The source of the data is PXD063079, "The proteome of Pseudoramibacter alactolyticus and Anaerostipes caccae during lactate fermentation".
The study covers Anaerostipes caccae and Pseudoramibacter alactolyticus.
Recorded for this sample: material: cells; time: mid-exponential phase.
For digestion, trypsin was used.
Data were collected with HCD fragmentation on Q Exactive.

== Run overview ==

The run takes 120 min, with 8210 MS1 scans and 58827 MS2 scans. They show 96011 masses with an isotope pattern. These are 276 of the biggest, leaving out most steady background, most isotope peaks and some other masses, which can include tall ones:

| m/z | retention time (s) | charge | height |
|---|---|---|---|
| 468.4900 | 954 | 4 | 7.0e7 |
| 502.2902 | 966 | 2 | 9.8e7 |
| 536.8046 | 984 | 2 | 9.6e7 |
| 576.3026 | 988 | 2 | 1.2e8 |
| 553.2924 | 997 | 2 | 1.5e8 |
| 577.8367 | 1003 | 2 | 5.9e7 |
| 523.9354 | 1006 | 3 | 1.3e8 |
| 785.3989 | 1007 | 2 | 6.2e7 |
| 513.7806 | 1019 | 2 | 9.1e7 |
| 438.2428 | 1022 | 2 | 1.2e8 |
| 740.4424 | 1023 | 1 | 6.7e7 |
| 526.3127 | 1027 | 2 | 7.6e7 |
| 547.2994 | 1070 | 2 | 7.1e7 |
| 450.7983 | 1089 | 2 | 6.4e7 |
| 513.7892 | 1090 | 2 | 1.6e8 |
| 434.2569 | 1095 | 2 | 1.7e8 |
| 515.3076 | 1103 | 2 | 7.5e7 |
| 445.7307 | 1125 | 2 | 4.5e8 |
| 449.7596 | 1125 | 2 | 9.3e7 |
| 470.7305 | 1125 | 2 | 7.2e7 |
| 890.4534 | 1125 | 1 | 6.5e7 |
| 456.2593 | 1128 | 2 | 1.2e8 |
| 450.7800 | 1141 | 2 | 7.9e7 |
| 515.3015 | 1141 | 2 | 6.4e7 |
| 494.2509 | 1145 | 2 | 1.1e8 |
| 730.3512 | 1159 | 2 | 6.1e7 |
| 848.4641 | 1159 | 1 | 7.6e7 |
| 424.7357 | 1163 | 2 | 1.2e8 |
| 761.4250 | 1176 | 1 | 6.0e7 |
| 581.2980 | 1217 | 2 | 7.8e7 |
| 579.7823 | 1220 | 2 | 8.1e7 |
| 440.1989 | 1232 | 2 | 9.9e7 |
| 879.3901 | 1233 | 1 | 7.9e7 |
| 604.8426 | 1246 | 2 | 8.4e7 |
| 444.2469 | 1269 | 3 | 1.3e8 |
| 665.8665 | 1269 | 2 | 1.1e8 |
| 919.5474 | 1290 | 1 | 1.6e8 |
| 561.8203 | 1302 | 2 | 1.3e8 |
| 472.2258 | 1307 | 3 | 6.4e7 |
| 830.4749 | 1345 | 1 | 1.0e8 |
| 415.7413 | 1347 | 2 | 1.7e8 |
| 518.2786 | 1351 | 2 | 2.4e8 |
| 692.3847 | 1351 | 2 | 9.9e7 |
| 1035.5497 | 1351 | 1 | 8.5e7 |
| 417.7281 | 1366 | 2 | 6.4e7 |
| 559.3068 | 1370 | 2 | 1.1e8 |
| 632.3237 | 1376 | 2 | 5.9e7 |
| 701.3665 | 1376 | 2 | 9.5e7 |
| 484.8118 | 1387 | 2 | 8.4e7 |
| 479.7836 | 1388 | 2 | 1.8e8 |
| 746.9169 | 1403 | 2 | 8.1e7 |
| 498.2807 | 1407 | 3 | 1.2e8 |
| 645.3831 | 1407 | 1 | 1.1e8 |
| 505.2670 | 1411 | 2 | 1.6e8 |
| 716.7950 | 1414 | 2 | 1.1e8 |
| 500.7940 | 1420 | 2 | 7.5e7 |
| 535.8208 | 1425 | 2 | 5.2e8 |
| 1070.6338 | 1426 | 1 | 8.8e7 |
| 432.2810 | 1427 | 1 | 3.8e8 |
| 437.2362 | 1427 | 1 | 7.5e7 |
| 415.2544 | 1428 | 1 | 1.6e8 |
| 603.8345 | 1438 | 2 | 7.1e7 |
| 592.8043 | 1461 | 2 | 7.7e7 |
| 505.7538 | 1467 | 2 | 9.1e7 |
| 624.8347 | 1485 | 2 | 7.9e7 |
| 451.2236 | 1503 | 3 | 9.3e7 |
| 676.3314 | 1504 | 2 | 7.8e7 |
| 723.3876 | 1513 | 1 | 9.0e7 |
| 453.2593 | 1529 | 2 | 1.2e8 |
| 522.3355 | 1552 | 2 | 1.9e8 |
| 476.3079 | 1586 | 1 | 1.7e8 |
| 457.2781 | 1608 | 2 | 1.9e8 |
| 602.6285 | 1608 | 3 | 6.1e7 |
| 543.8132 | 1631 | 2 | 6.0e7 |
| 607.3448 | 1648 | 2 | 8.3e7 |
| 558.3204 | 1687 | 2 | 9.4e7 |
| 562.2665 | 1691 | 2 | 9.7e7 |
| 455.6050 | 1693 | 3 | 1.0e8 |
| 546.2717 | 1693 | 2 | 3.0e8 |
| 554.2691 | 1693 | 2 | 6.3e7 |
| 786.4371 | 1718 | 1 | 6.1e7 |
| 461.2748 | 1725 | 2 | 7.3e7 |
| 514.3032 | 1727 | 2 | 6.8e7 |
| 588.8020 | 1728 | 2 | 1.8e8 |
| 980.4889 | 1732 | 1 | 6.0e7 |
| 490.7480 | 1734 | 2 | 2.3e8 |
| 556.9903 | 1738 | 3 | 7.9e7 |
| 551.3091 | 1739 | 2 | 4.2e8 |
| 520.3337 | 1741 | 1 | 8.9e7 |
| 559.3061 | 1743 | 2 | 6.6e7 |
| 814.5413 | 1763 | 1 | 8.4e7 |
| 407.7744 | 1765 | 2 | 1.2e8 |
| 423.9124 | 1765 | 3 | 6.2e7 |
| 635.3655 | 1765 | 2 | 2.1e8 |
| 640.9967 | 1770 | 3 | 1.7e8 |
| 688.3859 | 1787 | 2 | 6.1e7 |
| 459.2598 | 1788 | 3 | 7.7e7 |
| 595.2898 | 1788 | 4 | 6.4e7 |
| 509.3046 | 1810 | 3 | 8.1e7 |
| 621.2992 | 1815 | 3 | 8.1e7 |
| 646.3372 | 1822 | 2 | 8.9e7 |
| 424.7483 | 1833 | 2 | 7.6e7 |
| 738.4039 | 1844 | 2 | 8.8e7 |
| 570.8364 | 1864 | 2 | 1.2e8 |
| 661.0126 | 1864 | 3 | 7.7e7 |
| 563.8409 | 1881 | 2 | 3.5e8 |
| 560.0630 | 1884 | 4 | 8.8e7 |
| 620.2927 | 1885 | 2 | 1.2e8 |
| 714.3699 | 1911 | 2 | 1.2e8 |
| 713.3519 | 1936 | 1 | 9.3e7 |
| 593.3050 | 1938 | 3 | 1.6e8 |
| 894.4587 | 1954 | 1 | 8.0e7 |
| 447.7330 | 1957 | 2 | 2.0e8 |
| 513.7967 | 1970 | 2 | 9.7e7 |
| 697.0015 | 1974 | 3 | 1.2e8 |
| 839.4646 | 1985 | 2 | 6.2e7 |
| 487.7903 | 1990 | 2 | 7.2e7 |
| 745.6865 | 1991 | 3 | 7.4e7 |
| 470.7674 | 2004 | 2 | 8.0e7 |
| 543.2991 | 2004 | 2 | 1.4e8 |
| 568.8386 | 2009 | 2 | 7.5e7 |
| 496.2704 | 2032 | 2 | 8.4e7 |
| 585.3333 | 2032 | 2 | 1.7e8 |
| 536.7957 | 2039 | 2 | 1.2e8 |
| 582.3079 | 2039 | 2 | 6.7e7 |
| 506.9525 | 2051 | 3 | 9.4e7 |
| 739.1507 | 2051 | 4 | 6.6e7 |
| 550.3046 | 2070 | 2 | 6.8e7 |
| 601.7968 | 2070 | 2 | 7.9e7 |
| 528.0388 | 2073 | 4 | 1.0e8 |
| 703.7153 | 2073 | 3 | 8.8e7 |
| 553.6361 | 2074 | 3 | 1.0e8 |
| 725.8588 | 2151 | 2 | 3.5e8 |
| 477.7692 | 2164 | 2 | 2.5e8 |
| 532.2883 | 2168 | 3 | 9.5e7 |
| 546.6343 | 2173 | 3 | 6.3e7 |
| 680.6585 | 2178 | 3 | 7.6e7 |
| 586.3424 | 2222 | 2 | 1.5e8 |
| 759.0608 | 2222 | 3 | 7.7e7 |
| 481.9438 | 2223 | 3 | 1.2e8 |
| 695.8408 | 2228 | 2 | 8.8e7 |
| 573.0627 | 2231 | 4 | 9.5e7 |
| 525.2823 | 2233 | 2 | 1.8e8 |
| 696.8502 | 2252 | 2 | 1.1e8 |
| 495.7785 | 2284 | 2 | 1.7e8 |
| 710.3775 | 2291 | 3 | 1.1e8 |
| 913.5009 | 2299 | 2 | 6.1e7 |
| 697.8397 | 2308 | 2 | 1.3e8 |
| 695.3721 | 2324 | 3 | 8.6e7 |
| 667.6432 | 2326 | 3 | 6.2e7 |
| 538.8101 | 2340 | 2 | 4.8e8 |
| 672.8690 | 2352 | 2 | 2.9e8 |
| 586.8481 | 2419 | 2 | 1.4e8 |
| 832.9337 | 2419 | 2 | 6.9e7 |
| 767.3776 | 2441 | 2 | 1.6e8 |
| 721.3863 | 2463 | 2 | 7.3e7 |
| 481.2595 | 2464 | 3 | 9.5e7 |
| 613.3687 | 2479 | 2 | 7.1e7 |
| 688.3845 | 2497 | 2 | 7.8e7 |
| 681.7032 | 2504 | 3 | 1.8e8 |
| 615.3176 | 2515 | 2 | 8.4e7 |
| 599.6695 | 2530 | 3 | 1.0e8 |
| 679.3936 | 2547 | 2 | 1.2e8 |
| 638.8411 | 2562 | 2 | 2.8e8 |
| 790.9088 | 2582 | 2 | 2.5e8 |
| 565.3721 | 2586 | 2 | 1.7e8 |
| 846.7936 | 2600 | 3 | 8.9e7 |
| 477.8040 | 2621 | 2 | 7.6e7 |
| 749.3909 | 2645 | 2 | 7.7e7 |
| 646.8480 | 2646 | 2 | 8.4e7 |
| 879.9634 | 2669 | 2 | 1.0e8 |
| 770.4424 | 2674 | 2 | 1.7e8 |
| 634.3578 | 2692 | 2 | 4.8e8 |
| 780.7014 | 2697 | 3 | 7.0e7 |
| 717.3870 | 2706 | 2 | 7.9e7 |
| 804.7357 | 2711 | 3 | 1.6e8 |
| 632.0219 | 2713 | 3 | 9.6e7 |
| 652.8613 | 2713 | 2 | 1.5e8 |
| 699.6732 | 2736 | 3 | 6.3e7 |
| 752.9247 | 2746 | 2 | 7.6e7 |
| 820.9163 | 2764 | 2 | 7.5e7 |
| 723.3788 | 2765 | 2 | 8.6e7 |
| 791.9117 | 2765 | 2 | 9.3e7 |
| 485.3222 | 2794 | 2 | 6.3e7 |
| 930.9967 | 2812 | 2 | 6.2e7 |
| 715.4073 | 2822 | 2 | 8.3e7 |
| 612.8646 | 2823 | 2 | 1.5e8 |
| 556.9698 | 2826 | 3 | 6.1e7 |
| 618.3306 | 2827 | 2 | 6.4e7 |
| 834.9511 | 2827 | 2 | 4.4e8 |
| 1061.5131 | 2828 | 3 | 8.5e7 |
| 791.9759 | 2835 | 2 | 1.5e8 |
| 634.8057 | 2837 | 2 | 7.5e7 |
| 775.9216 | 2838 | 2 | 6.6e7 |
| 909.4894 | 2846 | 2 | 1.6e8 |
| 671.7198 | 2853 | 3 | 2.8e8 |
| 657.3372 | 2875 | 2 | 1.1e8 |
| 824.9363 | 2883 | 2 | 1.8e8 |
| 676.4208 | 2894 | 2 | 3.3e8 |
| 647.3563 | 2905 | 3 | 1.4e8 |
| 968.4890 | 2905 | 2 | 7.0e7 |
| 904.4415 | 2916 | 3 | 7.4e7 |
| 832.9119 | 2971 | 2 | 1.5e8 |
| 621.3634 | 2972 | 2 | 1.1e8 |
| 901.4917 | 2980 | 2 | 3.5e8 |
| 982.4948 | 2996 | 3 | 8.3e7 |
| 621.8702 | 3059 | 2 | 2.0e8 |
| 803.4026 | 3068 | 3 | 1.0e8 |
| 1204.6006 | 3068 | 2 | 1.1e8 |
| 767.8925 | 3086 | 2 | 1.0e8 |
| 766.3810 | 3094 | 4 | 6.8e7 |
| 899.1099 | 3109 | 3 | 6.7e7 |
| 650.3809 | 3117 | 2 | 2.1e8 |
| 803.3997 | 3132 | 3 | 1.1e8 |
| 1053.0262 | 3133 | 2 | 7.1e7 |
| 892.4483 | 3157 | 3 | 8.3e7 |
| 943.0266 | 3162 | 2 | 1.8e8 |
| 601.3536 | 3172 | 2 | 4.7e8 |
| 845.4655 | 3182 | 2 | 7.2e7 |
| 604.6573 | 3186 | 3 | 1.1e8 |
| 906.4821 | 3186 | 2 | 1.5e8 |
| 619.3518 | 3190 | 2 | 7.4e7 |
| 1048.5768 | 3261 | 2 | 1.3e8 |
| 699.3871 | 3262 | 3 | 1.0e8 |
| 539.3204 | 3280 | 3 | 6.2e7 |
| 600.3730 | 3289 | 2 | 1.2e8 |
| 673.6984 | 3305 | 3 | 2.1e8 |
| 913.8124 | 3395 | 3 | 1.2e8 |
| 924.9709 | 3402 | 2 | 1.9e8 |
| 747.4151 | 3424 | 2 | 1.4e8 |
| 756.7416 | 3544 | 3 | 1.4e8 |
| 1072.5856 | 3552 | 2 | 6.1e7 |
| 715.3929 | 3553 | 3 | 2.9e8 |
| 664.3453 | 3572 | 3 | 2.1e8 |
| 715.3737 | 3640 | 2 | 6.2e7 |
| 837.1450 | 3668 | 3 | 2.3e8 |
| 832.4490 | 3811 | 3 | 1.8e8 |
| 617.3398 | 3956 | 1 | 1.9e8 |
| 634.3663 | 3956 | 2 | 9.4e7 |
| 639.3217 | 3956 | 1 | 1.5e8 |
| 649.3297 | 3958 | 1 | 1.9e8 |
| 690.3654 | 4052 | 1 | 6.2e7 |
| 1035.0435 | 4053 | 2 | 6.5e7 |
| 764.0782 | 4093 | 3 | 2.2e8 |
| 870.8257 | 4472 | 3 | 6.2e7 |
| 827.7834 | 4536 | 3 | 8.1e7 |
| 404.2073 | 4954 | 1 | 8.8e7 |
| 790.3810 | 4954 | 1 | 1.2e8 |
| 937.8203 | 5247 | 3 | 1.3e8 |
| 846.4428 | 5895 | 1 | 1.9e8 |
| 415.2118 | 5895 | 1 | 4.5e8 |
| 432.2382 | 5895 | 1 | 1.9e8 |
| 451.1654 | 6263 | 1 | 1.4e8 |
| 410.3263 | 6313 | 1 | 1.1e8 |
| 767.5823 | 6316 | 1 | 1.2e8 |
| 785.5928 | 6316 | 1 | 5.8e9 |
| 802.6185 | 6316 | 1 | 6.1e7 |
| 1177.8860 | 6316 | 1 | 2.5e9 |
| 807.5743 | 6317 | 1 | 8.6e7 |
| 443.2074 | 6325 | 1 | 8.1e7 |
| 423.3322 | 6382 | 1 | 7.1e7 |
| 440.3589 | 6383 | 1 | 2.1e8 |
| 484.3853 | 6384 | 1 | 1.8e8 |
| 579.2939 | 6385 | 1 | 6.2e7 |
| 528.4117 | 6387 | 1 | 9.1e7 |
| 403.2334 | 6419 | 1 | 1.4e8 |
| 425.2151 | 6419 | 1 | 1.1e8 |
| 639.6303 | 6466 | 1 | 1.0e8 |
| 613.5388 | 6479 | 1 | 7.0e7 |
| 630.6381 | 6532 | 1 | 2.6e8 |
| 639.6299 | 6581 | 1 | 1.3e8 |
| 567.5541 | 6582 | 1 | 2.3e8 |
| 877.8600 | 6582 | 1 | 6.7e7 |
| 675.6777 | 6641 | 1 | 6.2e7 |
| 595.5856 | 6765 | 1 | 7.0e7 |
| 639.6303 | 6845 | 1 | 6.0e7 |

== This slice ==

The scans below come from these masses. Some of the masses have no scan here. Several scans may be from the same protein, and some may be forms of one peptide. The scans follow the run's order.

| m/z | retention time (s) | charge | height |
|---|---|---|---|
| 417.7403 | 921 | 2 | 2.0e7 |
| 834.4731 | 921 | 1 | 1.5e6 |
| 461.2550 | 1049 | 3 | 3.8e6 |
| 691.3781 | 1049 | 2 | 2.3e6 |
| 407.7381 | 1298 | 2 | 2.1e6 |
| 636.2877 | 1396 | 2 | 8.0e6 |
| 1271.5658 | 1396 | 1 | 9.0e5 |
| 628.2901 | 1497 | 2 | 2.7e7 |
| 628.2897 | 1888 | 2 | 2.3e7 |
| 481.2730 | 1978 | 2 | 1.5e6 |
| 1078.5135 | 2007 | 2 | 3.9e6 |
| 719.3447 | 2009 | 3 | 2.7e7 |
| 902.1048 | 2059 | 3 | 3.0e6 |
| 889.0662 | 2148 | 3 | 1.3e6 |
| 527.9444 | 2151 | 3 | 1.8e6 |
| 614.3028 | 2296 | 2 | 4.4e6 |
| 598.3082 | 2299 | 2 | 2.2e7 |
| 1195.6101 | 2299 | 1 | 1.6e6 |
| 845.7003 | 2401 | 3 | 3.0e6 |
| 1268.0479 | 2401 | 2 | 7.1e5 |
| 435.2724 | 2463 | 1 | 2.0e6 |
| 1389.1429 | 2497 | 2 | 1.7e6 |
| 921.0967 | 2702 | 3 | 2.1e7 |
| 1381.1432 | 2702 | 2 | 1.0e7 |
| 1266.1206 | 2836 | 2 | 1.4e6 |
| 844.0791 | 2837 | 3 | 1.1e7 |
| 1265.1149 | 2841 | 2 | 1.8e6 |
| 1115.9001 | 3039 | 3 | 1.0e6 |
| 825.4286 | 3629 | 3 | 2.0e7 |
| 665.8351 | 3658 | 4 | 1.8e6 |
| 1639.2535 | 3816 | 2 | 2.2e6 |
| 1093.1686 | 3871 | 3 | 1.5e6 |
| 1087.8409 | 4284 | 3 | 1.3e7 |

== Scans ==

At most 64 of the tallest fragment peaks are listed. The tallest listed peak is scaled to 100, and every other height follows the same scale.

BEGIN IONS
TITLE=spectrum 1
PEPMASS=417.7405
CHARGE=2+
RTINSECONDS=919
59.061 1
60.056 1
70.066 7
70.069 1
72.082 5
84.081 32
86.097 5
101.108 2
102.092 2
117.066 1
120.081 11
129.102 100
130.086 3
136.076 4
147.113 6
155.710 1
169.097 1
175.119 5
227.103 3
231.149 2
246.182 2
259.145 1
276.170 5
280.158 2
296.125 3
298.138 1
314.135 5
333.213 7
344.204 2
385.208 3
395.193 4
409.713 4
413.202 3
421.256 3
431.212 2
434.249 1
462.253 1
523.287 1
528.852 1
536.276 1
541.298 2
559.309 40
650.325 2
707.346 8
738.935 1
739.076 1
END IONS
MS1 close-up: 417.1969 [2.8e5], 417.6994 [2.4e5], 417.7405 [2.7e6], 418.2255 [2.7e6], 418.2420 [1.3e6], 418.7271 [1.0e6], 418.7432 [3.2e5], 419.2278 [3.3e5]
Best match: FKPESVK (0.99)
From: Pyruvate:ferredoxin oxidoreductase (nifJ, B0MBA7, Anaerostipes caccae)
Explained peaks: [(70.066, "P immonium"), (72.082, "V immonium"), (84.081, "K-NH3 immonium"), (101.108, "K immonium"), (120.081, "F immonium"), (129.102, "y1-H2O"), (130.086, "y1-NH3"), (147.113, "y1"), (246.182, "y2"), (259.145, "b2-NH3"), (276.170, "b2"), (280.158, "y5++"), (296.125, "internal PES-H2O"), (314.135, "internal PES"), (333.213, "y3"), (344.204, "y6++"), (413.202, "internal PESV"), (462.253, "y4"), (541.298, "y5-H2O"), (559.309, "y5")]

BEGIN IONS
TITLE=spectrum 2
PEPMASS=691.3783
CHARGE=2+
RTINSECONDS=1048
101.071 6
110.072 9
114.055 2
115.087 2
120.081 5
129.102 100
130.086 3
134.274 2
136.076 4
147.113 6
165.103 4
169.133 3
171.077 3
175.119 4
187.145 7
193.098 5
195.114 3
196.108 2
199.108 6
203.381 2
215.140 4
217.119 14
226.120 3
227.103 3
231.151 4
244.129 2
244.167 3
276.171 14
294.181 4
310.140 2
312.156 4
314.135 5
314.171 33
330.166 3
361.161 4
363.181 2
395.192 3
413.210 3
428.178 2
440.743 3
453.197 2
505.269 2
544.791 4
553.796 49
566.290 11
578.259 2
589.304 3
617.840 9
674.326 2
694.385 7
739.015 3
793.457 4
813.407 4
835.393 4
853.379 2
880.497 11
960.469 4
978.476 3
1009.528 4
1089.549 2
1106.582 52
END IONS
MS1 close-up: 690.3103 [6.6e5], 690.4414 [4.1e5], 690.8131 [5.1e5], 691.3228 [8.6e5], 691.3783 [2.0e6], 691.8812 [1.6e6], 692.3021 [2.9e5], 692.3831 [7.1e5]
Relative to scan 1, the neutral mass is about 547.28 Da heavier. Recurring here: that scan's b2 and y1. Moved by the same mass, divided by the ion's charge: that scan's y2 to 793.457 (y7 here), y3 to 880.497 (y8 here), y4 to 1009.528 (y9 here), y5 to 1106.582 (y10 here), y5++ to 553.796 (y10++ here).
Best match: FKPESVKGSQFK (0.99)
From: Pyruvate:ferredoxin oxidoreductase (nifJ, B0MBA7, Anaerostipes caccae)
Explained peaks: [(101.071, "Q immonium"), (120.081, "F immonium"), (129.102, "y1-H2O"), (130.086, "y1-NH3"), (147.113, "y1"), (199.108, "internal PE-CO"), (227.103, "internal PE"), (276.171, "b2"), (294.181, "y2"), (314.135, "internal PES"), (440.743, "y8++"), (505.269, "y9++"), (544.791, "b10++"), (553.796, "y10++"), (566.290, "y5"), (589.304, "b5"), (617.840, "y11++"), (694.385, "y6"), (793.457, "y7"), (880.497, "y8"), (1009.528, "y9"), (1089.549, "y10-NH3"), (1106.582, "y10")]

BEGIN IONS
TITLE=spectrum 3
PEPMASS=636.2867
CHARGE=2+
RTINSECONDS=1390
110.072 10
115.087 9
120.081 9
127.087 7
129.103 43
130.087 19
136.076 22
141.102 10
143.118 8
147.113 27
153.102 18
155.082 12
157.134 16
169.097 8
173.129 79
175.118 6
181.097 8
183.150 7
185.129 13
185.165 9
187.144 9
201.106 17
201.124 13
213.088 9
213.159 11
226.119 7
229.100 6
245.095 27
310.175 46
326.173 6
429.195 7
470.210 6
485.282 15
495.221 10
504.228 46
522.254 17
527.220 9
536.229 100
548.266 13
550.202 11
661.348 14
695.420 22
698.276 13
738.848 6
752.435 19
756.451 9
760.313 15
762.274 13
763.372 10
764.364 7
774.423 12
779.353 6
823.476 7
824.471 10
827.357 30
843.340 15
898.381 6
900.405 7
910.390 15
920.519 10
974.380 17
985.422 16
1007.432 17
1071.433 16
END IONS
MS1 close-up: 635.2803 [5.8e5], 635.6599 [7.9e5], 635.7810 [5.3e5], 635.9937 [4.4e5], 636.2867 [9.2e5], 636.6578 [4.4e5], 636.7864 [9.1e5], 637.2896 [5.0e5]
Best match: SLPM[Oxidation]TGM[Oxidation]PDYK (0.99)
From: Pyruvate:ferredoxin oxidoreductase (nifJ, B0MBA7, Anaerostipes caccae)
Explained peaks: [(129.103, "y1-H2O"), (130.087, "y1-NH3"), (136.076, "Y immonium"), (147.113, "y1"), (173.129, "a2"), (201.124, "b2"), (310.175, "y2"), (504.228, "y9-CH4SO++"), (522.254, "y4"), (527.220, "y9-H2O++"), (536.229, "y9++"), (550.202, "internal PM[Oxidation]TGM[Oxidation]"), (827.357, "y7"), (910.390, "y8-CH4SO"), (974.380, "y8"), (1071.433, "y9")]

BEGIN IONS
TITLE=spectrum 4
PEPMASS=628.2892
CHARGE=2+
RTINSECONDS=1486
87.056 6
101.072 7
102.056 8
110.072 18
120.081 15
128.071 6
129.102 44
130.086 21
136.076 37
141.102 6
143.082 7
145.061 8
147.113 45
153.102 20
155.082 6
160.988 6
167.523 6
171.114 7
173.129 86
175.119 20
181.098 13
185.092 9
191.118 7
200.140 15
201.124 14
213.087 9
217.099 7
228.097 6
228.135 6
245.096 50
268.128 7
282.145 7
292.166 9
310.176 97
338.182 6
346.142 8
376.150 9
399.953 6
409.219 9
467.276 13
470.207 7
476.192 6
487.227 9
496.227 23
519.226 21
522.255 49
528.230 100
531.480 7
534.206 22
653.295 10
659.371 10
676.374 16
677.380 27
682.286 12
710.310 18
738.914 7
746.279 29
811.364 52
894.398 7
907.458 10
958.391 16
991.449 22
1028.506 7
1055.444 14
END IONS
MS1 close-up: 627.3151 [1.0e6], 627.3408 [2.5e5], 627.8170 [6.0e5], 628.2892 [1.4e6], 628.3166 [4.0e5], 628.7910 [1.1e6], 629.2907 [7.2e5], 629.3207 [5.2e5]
Compared with scan 3, the neutral mass is about 15.99 Da lighter. The peaks in common include scan 3's b2, y1, y2 and y4. Shifted by that mass, divided by the ion's charge: scan 3's y7 to 811.364, y8 to 958.391, y9 to 1055.444, y9++ to 528.230.
Best match: SLPM[Oxidation]TGMPDYK (0.99)
From: Pyruvate:ferredoxin oxidoreductase (nifJ, B0MBA7, Anaerostipes caccae)
Explained peaks: [(129.102, "y1-H2O"), (130.086, "y1-NH3"), (136.076, "Y immonium"), (147.113, "y1"), (173.129, "a2"), (185.092, "internal PD-CO"), (201.124, "b2"), (213.087, "internal PD"), (217.099, "internal PM[Oxidation]-CO"), (245.096, "internal PM[Oxidation]"), (292.166, "y2-H2O"), (310.176, "y2"), (346.142, "internal PM[Oxidation]T"), (376.150, "internal PDY"), (519.226, "y9-H2O++"), (522.255, "y4"), (528.230, "y9++"), (534.206, "internal PM[Oxidation]TGM"), (653.295, "y5"), (710.310, "y6"), (811.364, "y7"), (894.398, "y8-CH4SO"), (958.391, "y8"), (991.449, "y9-CH4SO"), (1055.444, "y9")]

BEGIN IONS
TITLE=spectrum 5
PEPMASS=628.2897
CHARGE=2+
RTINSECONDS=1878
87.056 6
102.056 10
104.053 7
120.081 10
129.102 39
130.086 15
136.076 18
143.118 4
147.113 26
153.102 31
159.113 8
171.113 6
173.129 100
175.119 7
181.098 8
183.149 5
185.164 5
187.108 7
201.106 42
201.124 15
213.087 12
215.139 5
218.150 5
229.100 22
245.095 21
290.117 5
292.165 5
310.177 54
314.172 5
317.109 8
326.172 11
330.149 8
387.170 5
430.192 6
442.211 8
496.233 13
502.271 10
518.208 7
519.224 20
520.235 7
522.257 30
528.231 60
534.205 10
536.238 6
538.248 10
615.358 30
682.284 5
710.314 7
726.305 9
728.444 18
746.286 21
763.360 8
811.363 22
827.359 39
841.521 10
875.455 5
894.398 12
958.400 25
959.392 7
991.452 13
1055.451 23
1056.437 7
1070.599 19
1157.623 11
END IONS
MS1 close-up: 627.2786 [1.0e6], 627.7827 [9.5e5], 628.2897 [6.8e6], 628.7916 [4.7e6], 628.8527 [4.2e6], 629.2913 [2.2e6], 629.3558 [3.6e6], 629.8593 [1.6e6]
Same precursor as scan 4, but 7 min later. A modification may sit on another residue here, which would move the fragments between the two sites. The peaks in common include scan 4's b2, y1, y2, y4, y8, y9 and y9++.
Best match: SLPMTGM[Oxidation]PDYK (0.60); alternatively SLPM[Oxidation]TGMPDYK (0.40)
From: Pyruvate:ferredoxin oxidoreductase (nifJ, B0MBA7, Anaerostipes caccae)
Explained peaks (best match): [(104.053, "M immonium"), (129.102, "y1-H2O"), (130.086, "y1-NH3"), (136.076, "Y immonium"), (147.113, "y1"), (173.129, "a2"), (201.106, "internal PM-CO"), (201.124, "b2"), (213.087, "internal PD"), (229.100, "internal PM"), (245.095, "internal M[Oxidation]P"), (290.117, "internal MTG"), (292.165, "y2-H2O"), (310.177, "y2"), (330.149, "internal PMT"), (387.170, "internal PMTG"), (496.233, "y9-CH4SO++"), (519.224, "y9-H2O++"), (522.257, "y4"), (528.231, "y9++"), (534.205, "internal PMTGM[Oxidation]"), (726.305, "y6"), (763.360, "y7-CH4SO"), (827.359, "y7"), (894.398, "y8-CH4SO"), (958.400, "y8"), (991.452, "y9-CH4SO"), (1055.451, "y9")]

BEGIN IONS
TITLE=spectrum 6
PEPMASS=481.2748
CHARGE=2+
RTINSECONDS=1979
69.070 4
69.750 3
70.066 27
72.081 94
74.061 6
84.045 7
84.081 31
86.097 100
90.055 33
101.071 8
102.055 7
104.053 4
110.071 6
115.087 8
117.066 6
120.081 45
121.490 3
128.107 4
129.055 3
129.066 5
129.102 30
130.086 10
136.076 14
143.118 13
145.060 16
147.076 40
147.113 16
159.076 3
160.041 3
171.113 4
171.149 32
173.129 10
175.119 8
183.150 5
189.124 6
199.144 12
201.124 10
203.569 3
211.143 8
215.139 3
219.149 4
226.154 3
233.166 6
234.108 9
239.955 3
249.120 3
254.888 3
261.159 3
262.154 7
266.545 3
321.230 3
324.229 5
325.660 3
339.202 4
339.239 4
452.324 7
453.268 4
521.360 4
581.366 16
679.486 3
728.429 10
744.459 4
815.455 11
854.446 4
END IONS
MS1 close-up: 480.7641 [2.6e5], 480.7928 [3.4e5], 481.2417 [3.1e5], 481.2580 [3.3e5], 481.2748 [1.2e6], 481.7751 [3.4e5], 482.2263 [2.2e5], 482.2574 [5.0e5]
Best match: KPLLEFSGA (0.99)
From: Pyruvate:ferredoxin oxidoreductase (nifJ, B0MBA7, Anaerostipes caccae)
Explained peaks: [(70.066, "P immonium"), (84.045, "E-H2O immonium"), (84.081, "K-NH3 immonium"), (86.097, "L/I immonium"), (90.055, "y1"), (102.055, "E immonium"), (120.081, "F immonium"), (129.066, "y2-H2O"), (147.076, "y2"), (226.154, "b2"), (234.108, "y3"), (321.230, "b3-H2O"), (324.229, "internal PLL"), (339.239, "b3"), (452.324, "b4"), (453.268, "internal PLLE"), (581.366, "b5"), (728.429, "b6")]

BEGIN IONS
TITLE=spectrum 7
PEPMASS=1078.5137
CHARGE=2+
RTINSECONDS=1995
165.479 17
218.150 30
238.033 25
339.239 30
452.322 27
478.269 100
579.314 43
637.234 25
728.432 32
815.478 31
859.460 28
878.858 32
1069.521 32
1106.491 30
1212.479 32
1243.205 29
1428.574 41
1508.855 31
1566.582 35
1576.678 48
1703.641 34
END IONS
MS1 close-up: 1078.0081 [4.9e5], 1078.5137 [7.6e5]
Compared with scan 6, this peptide measures about 1194.48 Da heavier. Recurring here: that scan's b3, b4 and b6. Moved by the same mass: that scan's y3 to 1428.574 (y14 here).
Best match: KPLLEFSGAC[Carbamidomethyl]AGC[Carbamidomethyl]GETPYAK (0.90)
From: Pyruvate:ferredoxin oxidoreductase (nifJ, B0MBA7, Anaerostipes caccae)
Explained peaks: [(218.150, "y2"), (339.239, "b3"), (452.322, "b4"), (478.269, "y4"), (579.314, "y5"), (728.432, "b6"), (815.478, "b7"), (1069.521, "parent-H2O++"), (1428.574, "y14")]

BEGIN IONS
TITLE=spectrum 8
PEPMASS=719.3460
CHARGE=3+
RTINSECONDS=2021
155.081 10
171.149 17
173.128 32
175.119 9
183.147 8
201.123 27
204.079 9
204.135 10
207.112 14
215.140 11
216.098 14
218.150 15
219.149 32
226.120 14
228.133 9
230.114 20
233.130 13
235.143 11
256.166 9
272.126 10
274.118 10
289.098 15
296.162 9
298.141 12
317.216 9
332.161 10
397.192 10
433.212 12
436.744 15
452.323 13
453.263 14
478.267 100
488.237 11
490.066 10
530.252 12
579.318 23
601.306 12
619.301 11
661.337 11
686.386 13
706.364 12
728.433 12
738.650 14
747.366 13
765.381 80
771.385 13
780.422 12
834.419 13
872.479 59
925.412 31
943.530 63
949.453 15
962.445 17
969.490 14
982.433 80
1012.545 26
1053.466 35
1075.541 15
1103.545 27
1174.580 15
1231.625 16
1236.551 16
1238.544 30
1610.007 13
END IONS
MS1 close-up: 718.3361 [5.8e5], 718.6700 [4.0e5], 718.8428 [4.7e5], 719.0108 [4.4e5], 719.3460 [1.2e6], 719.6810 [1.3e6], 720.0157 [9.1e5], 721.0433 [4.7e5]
Same neutral mass as scan 7, at another charge and at about the same time. Recurring here: scan 7's b4, b6, y2, y4 and y5.
Best match: KPLLEFSGAC[Carbamidomethyl]AGC[Carbamidomethyl]GETPYAK (0.99)
From: Pyruvate:ferredoxin oxidoreductase (nifJ, B0MBA7, Anaerostipes caccae)
Explained peaks: [(201.123, "y2-NH3"), (216.098, "internal SGA"), (218.150, "y2"), (289.098, "internal GAC[Carbamidomethyl]"), (332.161, "internal PYA"), (433.212, "internal TPYA"), (436.744, "b8++"), (452.323, "b4"), (478.267, "y4"), (579.318, "y5"), (728.433, "b6"), (747.366, "y7-H2O"), (765.381, "y7"), (872.479, "b8"), (925.412, "y8"), (943.530, "b9"), (982.433, "y9"), (1053.466, "y10"), (1103.545, "b10"), (1174.580, "b11"), (1231.625, "b12")]

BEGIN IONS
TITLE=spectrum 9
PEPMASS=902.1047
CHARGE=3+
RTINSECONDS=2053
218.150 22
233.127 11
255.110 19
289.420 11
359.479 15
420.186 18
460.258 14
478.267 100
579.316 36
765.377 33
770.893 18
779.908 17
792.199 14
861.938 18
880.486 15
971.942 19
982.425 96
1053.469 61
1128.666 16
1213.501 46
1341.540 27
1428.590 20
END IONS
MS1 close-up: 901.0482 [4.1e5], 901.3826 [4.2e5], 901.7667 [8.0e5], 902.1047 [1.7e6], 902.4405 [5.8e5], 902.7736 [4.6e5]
Best match: GSQFKKPLLEFSGAC[Carbamidomethyl]AGC[Carbamidomethyl]GETPYAK as its M+1 isotope (0.90)
From: Pyruvate:ferredoxin oxidoreductase (nifJ, B0MBA7, Anaerostipes caccae)
Explained peaks: [(218.150, "y2"), (255.110, "b3-H2O"), (420.186, "b4"), (460.258, "y4-H2O"), (478.267, "y4"), (579.316, "y5"), (765.377, "y7"), (982.425, "y9"), (1053.469, "y10"), (1213.501, "y11"), (1341.540, "y13"), (1428.590, "y14")]

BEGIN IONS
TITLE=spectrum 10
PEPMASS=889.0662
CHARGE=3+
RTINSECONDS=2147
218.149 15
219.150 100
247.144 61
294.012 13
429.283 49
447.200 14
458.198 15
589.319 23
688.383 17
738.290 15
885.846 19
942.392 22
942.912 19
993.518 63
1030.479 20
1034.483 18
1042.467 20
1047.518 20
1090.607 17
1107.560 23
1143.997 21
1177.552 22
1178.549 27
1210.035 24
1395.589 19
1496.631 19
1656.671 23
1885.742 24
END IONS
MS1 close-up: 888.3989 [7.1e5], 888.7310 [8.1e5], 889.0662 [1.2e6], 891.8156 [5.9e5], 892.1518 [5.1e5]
Best match: FVMTTTVLDC[Carbamidomethyl]TGC[Carbamidomethyl]GSC[Carbamidomethyl]AN[Deamidated]VC[Carbamidomethyl]PGKK as its M+1 isotope (0.55); alternatively FVMTTTVLDC[Carbamidomethyl]TGC[Carbamidomethyl]GSC[Carbamidomethyl]ANVC[Carbamidomethyl]PGKK as its M+2 isotope (0.35)
From: Pyruvate:ferredoxin oxidoreductase (nifJ, B0MBA7, Anaerostipes caccae)
Explained peaks (best match): [(219.150, "a2"), (247.144, "b2"), (429.283, "y4"), (589.319, "y5"), (688.383, "y6"), (1034.483, "y9"), (1143.997, "y21++"), (1178.549, "y11"), (1395.589, "y13"), (1496.631, "y14"), (1656.671, "y15")]

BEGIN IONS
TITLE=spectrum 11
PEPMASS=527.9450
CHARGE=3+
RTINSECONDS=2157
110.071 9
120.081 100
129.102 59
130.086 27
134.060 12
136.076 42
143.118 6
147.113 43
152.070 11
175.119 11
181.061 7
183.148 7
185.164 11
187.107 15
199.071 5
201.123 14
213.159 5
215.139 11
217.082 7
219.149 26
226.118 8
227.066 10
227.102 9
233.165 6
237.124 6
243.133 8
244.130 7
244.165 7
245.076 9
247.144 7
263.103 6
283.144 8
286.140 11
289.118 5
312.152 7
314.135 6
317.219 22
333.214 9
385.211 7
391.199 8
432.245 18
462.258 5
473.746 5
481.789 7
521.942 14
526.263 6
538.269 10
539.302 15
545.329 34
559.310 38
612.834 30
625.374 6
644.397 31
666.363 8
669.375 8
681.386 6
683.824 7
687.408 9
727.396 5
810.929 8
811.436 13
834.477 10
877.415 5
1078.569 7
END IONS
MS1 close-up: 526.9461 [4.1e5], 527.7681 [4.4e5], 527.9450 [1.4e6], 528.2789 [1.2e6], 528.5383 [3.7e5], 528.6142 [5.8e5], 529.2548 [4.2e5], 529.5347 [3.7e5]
Relative to scan 1, this peptide measures about 747.35 Da heavier. The peaks in common include that scan's y1, y3, y4 and y5.
Best match: EDIFDKFKPESVK (0.99)
From: Pyruvate:ferredoxin oxidoreductase (nifJ, B0MBA7, Anaerostipes caccae)
Explained peaks: [(120.081, "F immonium"), (129.102, "y1-H2O"), (130.086, "y1-NH3"), (147.113, "y1"), (217.082, "a2"), (227.066, "b2-H2O"), (245.076, "b2"), (314.135, "internal PES"), (333.214, "y3"), (391.199, "internal FDK"), (462.258, "y4"), (481.789, "y8++"), (521.942, "parent-H2O+++"), (538.269, "internal FDKF"), (539.302, "y9++"), (559.310, "y5"), (612.834, "y10++"), (669.375, "y11++"), (687.408, "y6"), (834.477, "y7"), (877.415, "b7-H2O")]

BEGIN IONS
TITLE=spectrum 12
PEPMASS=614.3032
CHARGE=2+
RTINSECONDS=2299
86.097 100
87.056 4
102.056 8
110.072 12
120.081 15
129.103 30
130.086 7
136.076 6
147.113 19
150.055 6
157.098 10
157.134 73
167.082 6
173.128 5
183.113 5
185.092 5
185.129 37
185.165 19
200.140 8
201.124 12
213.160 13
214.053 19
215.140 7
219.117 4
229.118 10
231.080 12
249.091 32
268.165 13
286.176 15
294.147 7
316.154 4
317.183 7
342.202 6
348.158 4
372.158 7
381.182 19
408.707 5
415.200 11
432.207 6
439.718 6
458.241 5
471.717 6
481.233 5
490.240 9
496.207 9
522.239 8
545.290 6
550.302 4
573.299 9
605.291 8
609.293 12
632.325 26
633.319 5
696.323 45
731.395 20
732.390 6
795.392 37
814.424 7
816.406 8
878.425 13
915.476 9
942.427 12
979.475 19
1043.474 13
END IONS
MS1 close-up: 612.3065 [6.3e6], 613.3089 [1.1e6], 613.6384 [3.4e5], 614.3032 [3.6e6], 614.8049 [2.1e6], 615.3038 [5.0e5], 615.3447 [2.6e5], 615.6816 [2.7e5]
Best match: ALTM[Oxidation]VSLDSM[Oxidation]K (0.99)
From: Pyruvate:ferredoxin oxidoreductase (nifJ, B0MBA7, Anaerostipes caccae)
Explained peaks: [(86.097, "L/I immonium"), (129.103, "y1-H2O"), (130.086, "y1-NH3"), (147.113, "y1"), (157.134, "a2"), (173.128, "internal SL-CO"), (183.113, "internal SL-H2O"), (185.129, "b2"), (201.124, "internal SL"), (215.140, "internal LT"), (229.118, "internal LD"), (231.080, "internal TM[Oxidation]-H2O"), (249.091, "internal TM[Oxidation]"), (268.165, "b3-H2O"), (286.176, "b3"), (294.147, "y2"), (317.183, "y3-CH4SO"), (348.158, "internal TM[Oxidation]V"), (381.182, "y3"), (415.200, "b4-H2O"), (432.207, "y4-CH4SO"), (439.718, "y8-CH4SO++"), (471.717, "y8++"), (490.240, "y9-CH4SO++"), (496.207, "y4"), (522.239, "y9++"), (545.290, "y5-CH4SO"), (605.291, "parent-H2O++"), (609.293, "y5"), (632.325, "y6-CH4SO"), (696.323, "y6"), (731.395, "y7-CH4SO"), (732.390, "b7"), (795.392, "y7"), (878.425, "y8-CH4SO"), (942.427, "y8"), (979.475, "y9-CH4SO"), (1043.474, "y9")]

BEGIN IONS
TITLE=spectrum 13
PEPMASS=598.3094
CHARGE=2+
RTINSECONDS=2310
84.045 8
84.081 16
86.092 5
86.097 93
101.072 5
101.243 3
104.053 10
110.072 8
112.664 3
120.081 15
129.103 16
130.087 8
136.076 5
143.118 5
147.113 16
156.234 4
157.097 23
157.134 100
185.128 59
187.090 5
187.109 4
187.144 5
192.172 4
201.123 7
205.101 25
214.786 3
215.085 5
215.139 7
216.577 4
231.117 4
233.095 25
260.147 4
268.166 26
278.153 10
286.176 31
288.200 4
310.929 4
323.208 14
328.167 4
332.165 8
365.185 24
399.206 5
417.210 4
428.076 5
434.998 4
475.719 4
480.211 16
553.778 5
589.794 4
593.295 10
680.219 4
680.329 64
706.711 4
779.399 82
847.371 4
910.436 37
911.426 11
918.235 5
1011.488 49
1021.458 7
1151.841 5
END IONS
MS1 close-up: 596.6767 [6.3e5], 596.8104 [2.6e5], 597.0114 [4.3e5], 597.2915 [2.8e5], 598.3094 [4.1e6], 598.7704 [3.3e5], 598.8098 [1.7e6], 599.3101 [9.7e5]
Relative to scan 12, this peptide measures about 31.99 Da lighter. Recurring here: scan 12's b2, b3 and y1. Moved by the same mass: that scan's y8 to 910.436, y9 to 1011.488.
Best match: ALTMVSLDSMK (0.99)
From: Pyruvate:ferredoxin oxidoreductase (nifJ, B0MBA7, Anaerostipes caccae)
Explained peaks: [(84.081, "K-NH3 immonium"), (86.097, "L/I immonium"), (104.053, "M immonium"), (129.103, "y1-H2O"), (130.087, "y1-NH3"), (147.113, "y1"), (157.134, "a2"), (185.128, "b2"), (187.109, "internal VS"), (187.144, "internal LT-CO"), (201.123, "internal SL"), (205.101, "internal TM-CO"), (215.085, "internal TM-H2O"), (215.139, "internal LT"), (231.117, "internal MV"), (233.095, "internal TM"), (268.166, "b3-H2O"), (278.153, "y2"), (286.176, "b3"), (332.165, "internal TMV"), (365.185, "y3"), (399.206, "b4-H2O"), (480.211, "y4"), (553.778, "y10-H2O++"), (589.794, "parent-NH3++"), (593.295, "y5"), (680.329, "y6"), (779.399, "y7"), (910.436, "y8"), (1011.488, "y9")]

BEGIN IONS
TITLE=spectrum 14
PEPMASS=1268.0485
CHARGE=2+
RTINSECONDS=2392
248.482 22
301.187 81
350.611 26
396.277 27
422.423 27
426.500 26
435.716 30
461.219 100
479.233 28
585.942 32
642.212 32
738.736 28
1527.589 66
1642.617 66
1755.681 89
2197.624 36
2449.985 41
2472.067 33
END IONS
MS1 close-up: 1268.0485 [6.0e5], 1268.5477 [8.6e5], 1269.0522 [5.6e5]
Best match: FVMTTTVLDC[Carbamidomethyl]TGC[Carbamidomethyl]GSC[Carbamidomethyl]ANVC[Carbamidomethyl]PGK (0.90)
From: Pyruvate:ferredoxin oxidoreductase (nifJ, B0MBA7, Anaerostipes caccae)
Explained peaks: [(301.187, "y3"), (461.219, "y4"), (479.233, "b4"), (1527.589, "y14"), (1642.617, "y15"), (1755.681, "y16")]

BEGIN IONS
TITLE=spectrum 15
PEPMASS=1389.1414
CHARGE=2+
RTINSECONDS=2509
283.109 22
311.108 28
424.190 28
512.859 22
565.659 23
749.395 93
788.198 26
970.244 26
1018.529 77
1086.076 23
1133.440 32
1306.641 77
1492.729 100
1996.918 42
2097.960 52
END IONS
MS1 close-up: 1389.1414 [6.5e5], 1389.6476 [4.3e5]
Best match: M[Oxidation]YIANATGC[Carbamidomethyl]SSIWGGSSPATPYTVNR (0.90)
From: Pyruvate:ferredoxin oxidoreductase (nifJ, B0MBA7, Anaerostipes caccae)
Explained peaks: [(283.109, "a2"), (311.108, "b2"), (424.190, "b3"), (749.395, "y6"), (1018.529, "y9"), (1306.641, "y13"), (1492.729, "y14"), (1996.918, "y19"), (2097.960, "y20")]

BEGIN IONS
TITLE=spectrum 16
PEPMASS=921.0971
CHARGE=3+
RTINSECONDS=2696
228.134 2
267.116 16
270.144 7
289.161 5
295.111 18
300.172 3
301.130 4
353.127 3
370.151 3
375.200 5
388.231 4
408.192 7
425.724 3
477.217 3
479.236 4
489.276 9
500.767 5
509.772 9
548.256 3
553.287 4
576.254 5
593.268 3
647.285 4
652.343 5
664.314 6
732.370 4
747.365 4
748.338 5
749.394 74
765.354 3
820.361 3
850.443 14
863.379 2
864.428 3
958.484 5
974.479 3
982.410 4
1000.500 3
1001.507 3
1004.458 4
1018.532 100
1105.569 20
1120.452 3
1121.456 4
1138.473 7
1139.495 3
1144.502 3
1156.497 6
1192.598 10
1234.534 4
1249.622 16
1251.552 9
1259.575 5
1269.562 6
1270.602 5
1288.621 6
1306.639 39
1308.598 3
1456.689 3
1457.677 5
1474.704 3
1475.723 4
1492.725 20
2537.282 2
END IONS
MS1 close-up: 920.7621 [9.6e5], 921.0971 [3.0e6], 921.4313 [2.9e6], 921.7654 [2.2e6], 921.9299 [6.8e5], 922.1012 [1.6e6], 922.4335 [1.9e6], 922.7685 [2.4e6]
Compared with scan 15, the neutral mass is about 16.00 Da lighter. Recurring here: that scan's y6, y9, y13 and y14. Shifted by that mass: scan 15's b2 to 295.111, b3 to 408.192.
Best match: MYIANATGC[Carbamidomethyl]SSIWGGSSPATPYTVNR (0.99)
From: Pyruvate:ferredoxin oxidoreductase (nifJ, B0MBA7, Anaerostipes caccae)
Explained peaks: [(267.116, "a2"), (270.144, "internal PAT"), (289.161, "y2"), (295.111, "b2"), (300.172, "internal IW"), (301.130, "internal WGG"), (375.200, "y6++"), (388.231, "y3"), (408.192, "b3"), (425.724, "y7++"), (479.236, "b4"), (489.276, "y4"), (500.767, "y9-H2O++"), (509.772, "y9++"), (553.287, "y10++"), (576.254, "b5-NH3"), (593.268, "b5"), (647.285, "b6-NH3"), (652.343, "y5"), (664.314, "b6"), (732.370, "y6-NH3"), (748.338, "b7-NH3"), (749.394, "y6"), (765.354, "b7"), (850.443, "y7"), (982.410, "b9"), (1001.507, "y9-NH3"), (1018.532, "y9"), (1105.569, "y10"), (1138.473, "b11-H2O"), (1156.497, "b11"), (1192.598, "y11"), (1249.622, "y12"), (1251.552, "b12-H2O"), (1269.562, "b12"), (1288.621, "y13-H2O"), (1306.639, "y13"), (1474.704, "y14-H2O"), (1492.725, "y14")]

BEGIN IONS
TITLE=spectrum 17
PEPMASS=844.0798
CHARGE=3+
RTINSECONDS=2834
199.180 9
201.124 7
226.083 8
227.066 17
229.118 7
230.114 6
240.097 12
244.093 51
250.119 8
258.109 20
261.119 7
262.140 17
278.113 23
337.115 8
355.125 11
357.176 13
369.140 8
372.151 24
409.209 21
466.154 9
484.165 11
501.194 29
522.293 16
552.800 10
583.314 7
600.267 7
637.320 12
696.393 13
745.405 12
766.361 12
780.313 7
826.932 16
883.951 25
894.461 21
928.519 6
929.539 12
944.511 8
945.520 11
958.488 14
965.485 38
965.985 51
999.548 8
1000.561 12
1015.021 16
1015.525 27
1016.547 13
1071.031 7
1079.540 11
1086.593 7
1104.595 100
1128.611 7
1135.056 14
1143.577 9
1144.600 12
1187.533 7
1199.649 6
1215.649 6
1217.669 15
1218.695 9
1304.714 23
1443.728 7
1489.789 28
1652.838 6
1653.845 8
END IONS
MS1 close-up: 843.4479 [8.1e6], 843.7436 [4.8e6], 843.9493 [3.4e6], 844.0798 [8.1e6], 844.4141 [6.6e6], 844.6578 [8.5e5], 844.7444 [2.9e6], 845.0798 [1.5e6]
Best match: DQQEVYNYGQSLPIKEDIFDK as its M+1 isotope (0.99)
From: Pyruvate:ferredoxin oxidoreductase (nifJ, B0MBA7, Anaerostipes caccae)
Explained peaks: [(201.124, "internal SL"), (226.083, "b2-H2O"), (227.066, "b2-NH3"), (229.118, "internal EV"), (230.114, "internal QE-CO"), (240.097, "internal QE-H2O"), (244.093, "b2"), (250.119, "internal YN-CO"), (258.109, "internal QE"), (262.140, "y2"), (278.113, "internal YN"), (355.125, "b3-NH3"), (357.176, "internal QEV"), (372.151, "b3"), (409.209, "y3"), (484.165, "b4-NH3"), (501.194, "b4"), (522.293, "y4"), (552.800, "y9++"), (600.267, "b5"), (637.320, "y5"), (696.393, "internal PIKEDI"), (745.405, "y13++"), (766.361, "y6"), (826.932, "y14++"), (883.951, "y15++"), (894.461, "y7"), (965.485, "y16++"), (965.985, "y16++ iso1"), (1015.021, "y17++"), (1015.525, "y17++ iso1"), (1071.031, "y18-NH3++"), (1079.540, "y18++"), (1086.593, "y9-H2O"), (1104.595, "y9"), (1135.056, "y19-NH3++"), (1143.577, "y19++"), (1217.669, "y10"), (1304.714, "y11"), (1489.789, "y13"), (1652.838, "y14"), (1653.845, "y14 iso1")]

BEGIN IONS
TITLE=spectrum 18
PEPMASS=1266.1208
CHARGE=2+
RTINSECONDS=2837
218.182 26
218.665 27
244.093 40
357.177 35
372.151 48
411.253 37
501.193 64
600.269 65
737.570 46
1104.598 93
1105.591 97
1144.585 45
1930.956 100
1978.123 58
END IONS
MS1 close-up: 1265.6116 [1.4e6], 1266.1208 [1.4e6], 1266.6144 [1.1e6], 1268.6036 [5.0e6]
Best match: DQQEVYNYGQSLPIKEDIFDK as its M+2 isotope (0.85)
From: Pyruvate:ferredoxin oxidoreductase (nifJ, B0MBA7, Anaerostipes caccae)
Explained peaks: [(244.093, "b2"), (357.177, "internal QEV"), (372.151, "b3"), (501.193, "b4"), (1104.598, "y9")]

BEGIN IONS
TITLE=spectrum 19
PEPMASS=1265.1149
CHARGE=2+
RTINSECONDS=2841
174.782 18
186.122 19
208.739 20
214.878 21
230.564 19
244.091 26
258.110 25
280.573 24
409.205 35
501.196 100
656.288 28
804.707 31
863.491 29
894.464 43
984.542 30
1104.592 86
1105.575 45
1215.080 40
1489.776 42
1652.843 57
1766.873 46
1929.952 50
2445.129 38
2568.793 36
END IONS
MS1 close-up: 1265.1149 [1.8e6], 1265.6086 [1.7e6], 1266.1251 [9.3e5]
Best match: DQQEVYNYGQSLPIKEDIFDK (0.90)
From: Pyruvate:ferredoxin oxidoreductase (nifJ, B0MBA7, Anaerostipes caccae)
Explained peaks: [(244.091, "b2"), (409.205, "y3"), (501.196, "b4"), (894.464, "y7"), (1104.592, "y9"), (1489.776, "y13"), (1652.843, "y14"), (1766.873, "y15"), (1929.952, "y16")]

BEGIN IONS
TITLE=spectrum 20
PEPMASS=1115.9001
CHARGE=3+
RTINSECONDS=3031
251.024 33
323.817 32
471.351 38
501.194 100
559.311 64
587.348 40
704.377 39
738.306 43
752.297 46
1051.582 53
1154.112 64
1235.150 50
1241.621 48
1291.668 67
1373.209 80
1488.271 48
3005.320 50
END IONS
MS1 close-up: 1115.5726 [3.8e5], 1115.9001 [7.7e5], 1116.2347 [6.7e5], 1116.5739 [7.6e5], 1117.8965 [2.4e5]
Best match: DQQEVYNYGQSLPIKEDIFDKFKPESVK as its M+1 isotope (0.60)
From: Pyruvate:ferredoxin oxidoreductase (nifJ, B0MBA7, Anaerostipes caccae), if the peptide is right
Explained peaks: [(501.194, "b4"), (559.311, "y5"), (1051.582, "y18-H2O++"), (1291.668, "y22++"), (1373.209, "y23++")]

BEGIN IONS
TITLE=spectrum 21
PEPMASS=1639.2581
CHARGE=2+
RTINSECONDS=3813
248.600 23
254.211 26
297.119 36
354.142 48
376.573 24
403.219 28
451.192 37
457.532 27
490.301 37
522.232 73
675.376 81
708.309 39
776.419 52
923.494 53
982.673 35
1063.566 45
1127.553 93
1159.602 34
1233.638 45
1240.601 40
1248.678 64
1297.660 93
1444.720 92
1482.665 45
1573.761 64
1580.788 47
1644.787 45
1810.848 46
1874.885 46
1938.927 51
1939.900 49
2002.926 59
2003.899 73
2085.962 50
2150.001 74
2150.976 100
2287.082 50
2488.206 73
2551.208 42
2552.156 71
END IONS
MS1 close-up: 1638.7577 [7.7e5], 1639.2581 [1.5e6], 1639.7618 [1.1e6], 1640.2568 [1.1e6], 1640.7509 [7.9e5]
Best match: EGQGPAWSNSLFEDN[Deamidated]AEFGLGM[Oxidation]FTGQTTLR (0.45); alternatively EGQGPAWSNSLFEDNAEFGLGM[Oxidation]FTGQTTLR as its M+1 isotope (0.40)
From: Pyruvate:ferredoxin oxidoreductase (nifJ, B0MBA7, Anaerostipes caccae)
Explained peaks (best match): [(297.119, "b3-H2O"), (354.142, "b4-H2O"), (451.192, "b5-H2O"), (490.301, "y4"), (522.232, "b6-H2O"), (675.376, "y6"), (708.309, "b7-H2O"), (776.419, "y7"), (923.494, "y8"), (1127.553, "y10"), (1297.660, "y12"), (1444.720, "y13"), (1573.761, "y14"), (1644.787, "y15"), (1810.848, "y17-CH4SO"), (1874.885, "y17"), (1939.900, "y18-CH4SO"), (2003.899, "y18"), (2150.976, "y19"), (2287.082, "y21-CH4SO"), (2552.156, "y23")]

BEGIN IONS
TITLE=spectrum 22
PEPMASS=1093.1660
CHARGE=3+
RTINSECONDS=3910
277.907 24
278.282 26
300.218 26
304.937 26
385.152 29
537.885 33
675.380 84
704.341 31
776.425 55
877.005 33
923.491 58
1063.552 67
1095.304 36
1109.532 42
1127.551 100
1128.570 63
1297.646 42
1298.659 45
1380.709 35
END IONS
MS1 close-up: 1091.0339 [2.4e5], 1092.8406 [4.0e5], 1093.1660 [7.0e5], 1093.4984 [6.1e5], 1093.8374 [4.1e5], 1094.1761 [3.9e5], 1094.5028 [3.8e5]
Best match: EGQGPAWSN[Deamidated]SLFEDNAEFGLGM[Oxidation]FTGQTTLR (0.25); alternatively EGQGPAWSNSLFEDN[Deamidated]AEFGLGM[Oxidation]FTGQTTLR (0.25); alternatively EGQ[Deamidated]GPAWSNSLFEDNAEFGLGM[Oxidation]FTGQTTLR (0.05); alternatively EGQGPAWSNSLFEDNAEFGLGM[Oxidation]FTGQTTLR as its M+1 isotope (0.05)
From: Pyruvate:ferredoxin oxidoreductase (nifJ, B0MBA7, Anaerostipes caccae), if the peptide is right
Explained peaks (best match): [(675.380, "y6"), (776.425, "y7"), (923.491, "y8"), (1063.552, "y10-CH4SO"), (1109.532, "y10-H2O"), (1127.551, "y10"), (1297.646, "y12"), (1298.659, "y12 iso1")]

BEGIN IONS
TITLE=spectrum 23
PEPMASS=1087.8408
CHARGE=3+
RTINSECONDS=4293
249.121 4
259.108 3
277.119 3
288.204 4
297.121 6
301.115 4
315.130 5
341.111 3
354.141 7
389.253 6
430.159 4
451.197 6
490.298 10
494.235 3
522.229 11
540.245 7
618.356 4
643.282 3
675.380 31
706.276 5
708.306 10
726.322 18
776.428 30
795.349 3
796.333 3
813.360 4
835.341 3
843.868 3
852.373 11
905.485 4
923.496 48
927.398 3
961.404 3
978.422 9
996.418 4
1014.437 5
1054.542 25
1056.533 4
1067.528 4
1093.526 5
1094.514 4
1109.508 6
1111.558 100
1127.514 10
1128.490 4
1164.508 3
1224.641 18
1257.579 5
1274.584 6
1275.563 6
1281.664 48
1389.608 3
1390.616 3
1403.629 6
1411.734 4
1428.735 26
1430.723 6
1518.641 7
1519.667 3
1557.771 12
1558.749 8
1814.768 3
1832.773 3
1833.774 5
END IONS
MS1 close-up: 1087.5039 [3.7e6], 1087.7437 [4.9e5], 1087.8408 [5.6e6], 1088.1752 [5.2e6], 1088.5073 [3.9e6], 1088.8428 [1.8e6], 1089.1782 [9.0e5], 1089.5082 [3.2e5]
Best match: EGQGPAWSNSLFEDNAEFGLGMFTGQTTLR as its M+1 isotope (0.99)
From: Pyruvate:ferredoxin oxidoreductase (nifJ, B0MBA7, Anaerostipes caccae)
Explained peaks: [(259.108, "internal FE-H2O"), (277.119, "internal FE"), (288.204, "y2"), (297.121, "b3-H2O"), (301.115, "internal DNA"), (315.130, "b3"), (354.141, "b4-H2O"), (389.253, "y3"), (430.159, "internal EDNA"), (451.197, "b5-H2O"), (490.298, "y4"), (522.229, "b6-H2O"), (540.245, "b6"), (618.356, "y5"), (643.282, "internal PAWSNS"), (675.380, "y6"), (708.306, "b7-H2O"), (726.322, "b7"), (776.428, "y7"), (795.349, "b8-H2O"), (796.333, "b8-NH3"), (813.360, "b8"), (905.485, "y8-H2O"), (923.496, "y8"), (927.398, "b9"), (996.418, "b10-H2O"), (1014.437, "b10"), (1054.542, "y9"), (1109.508, "b11-H2O"), (1111.558, "y10"), (1127.514, "b11"), (1224.641, "y11"), (1274.584, "b12"), (1281.664, "y12"), (1403.629, "b13"), (1428.735, "y13"), (1518.641, "b14"), (1557.771, "y14"), (1814.768, "b17-H2O"), (1832.773, "b17"), (1833.774, "b17 iso1")]

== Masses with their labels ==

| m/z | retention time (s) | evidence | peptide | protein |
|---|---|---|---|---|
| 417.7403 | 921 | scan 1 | FKPESVK | nifJ |
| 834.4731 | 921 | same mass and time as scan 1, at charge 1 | FKPESVK | nifJ |
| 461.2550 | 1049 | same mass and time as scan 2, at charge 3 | FKPESVKGSQFK | nifJ |
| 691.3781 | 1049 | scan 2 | FKPESVKGSQFK | nifJ |
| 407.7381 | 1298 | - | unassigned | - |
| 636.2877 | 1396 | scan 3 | SLPM[Oxidation]TGM[Oxidation]PDYK | nifJ |
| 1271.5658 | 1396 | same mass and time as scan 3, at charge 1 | SLPM[Oxidation]TGM[Oxidation]PDYK | nifJ |
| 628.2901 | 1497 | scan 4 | SLPM[Oxidation]TGMPDYK | nifJ |
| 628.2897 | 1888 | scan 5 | SLPMTGM[Oxidation]PDYK (site uncertain) | nifJ |
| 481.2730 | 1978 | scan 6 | KPLLEFSGA | nifJ |
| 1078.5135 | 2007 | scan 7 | KPLLEFSGAC[Carbamidomethyl]AGC[Carbamidomethyl]GETPYAK | nifJ |
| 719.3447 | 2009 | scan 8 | KPLLEFSGAC[Carbamidomethyl]AGC[Carbamidomethyl]GETPYAK | nifJ |
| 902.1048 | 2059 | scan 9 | GSQFKKPLLEFSGAC[Carbamidomethyl]AGC[Carbamidomethyl]GETPYAK as its M+1 isotope | nifJ |
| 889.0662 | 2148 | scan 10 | FVMTTTVLDC[Carbamidomethyl]TGC[Carbamidomethyl]GSC[Carbamidomethyl]AN[Deamidated]VC[Carbamidomethyl]PGKK as its M+1 isotope (uncertain) | nifJ |
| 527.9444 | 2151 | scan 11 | EDIFDKFKPESVK | nifJ |
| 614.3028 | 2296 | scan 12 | ALTM[Oxidation]VSLDSM[Oxidation]K | nifJ |
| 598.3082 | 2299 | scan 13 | ALTMVSLDSMK | nifJ |
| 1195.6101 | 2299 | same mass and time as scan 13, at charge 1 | ALTMVSLDSMK | nifJ |
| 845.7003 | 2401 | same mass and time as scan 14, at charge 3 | FVMTTTVLDC[Carbamidomethyl]TGC[Carbamidomethyl]GSC[Carbamidomethyl]ANVC[Carbamidomethyl]PGK | nifJ |
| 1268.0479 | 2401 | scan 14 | FVMTTTVLDC[Carbamidomethyl]TGC[Carbamidomethyl]GSC[Carbamidomethyl]ANVC[Carbamidomethyl]PGK | nifJ |
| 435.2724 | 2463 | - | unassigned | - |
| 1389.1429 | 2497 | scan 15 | M[Oxidation]YIANATGC[Carbamidomethyl]SSIWGGSSPATPYTVNR | nifJ |
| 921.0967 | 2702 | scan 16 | MYIANATGC[Carbamidomethyl]SSIWGGSSPATPYTVNR | nifJ |
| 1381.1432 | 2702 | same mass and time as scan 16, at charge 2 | MYIANATGC[Carbamidomethyl]SSIWGGSSPATPYTVNR | nifJ |
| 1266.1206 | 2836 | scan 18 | DQQEVYNYGQSLPIKEDIFDK as its M+2 isotope | nifJ |
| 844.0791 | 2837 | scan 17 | DQQEVYNYGQSLPIKEDIFDK as its M+1 isotope | nifJ |
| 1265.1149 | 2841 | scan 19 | DQQEVYNYGQSLPIKEDIFDK | nifJ |
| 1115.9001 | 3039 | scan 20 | DQQEVYNYGQSLPIKEDIFDKFKPESVK as its M+1 isotope (uncertain) | nifJ, if the peptide is right |
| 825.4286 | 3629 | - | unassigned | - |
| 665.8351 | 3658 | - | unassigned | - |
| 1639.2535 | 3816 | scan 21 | EGQGPAWSNSLFEDN[Deamidated]AEFGLGM[Oxidation]FTGQTTLR (uncertain) | nifJ |
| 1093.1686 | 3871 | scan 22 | EGQGPAWSN[Deamidated]SLFEDNAEFGLGM[Oxidation]FTGQTTLR (only a guess) | nifJ, if the peptide is right |
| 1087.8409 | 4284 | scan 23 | EGQGPAWSNSLFEDNAEFGLGMFTGQTTLR as its M+1 isotope | nifJ |

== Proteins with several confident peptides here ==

- Scans 1, 2, 3, 4, 5, 6, 7, 8, 9, 10, 11, 12, 13, 14, 15, 16, 17, 18, 19, 21 and 23: 13 peptides of Pyruvate:ferredoxin oxidoreductase (nifJ, B0MBA7, Anaerostipes caccae). These scans cover residues 726-760, 764-827 and 837-892 of its 1174 residues. Scans 20 and 22 may belong here too.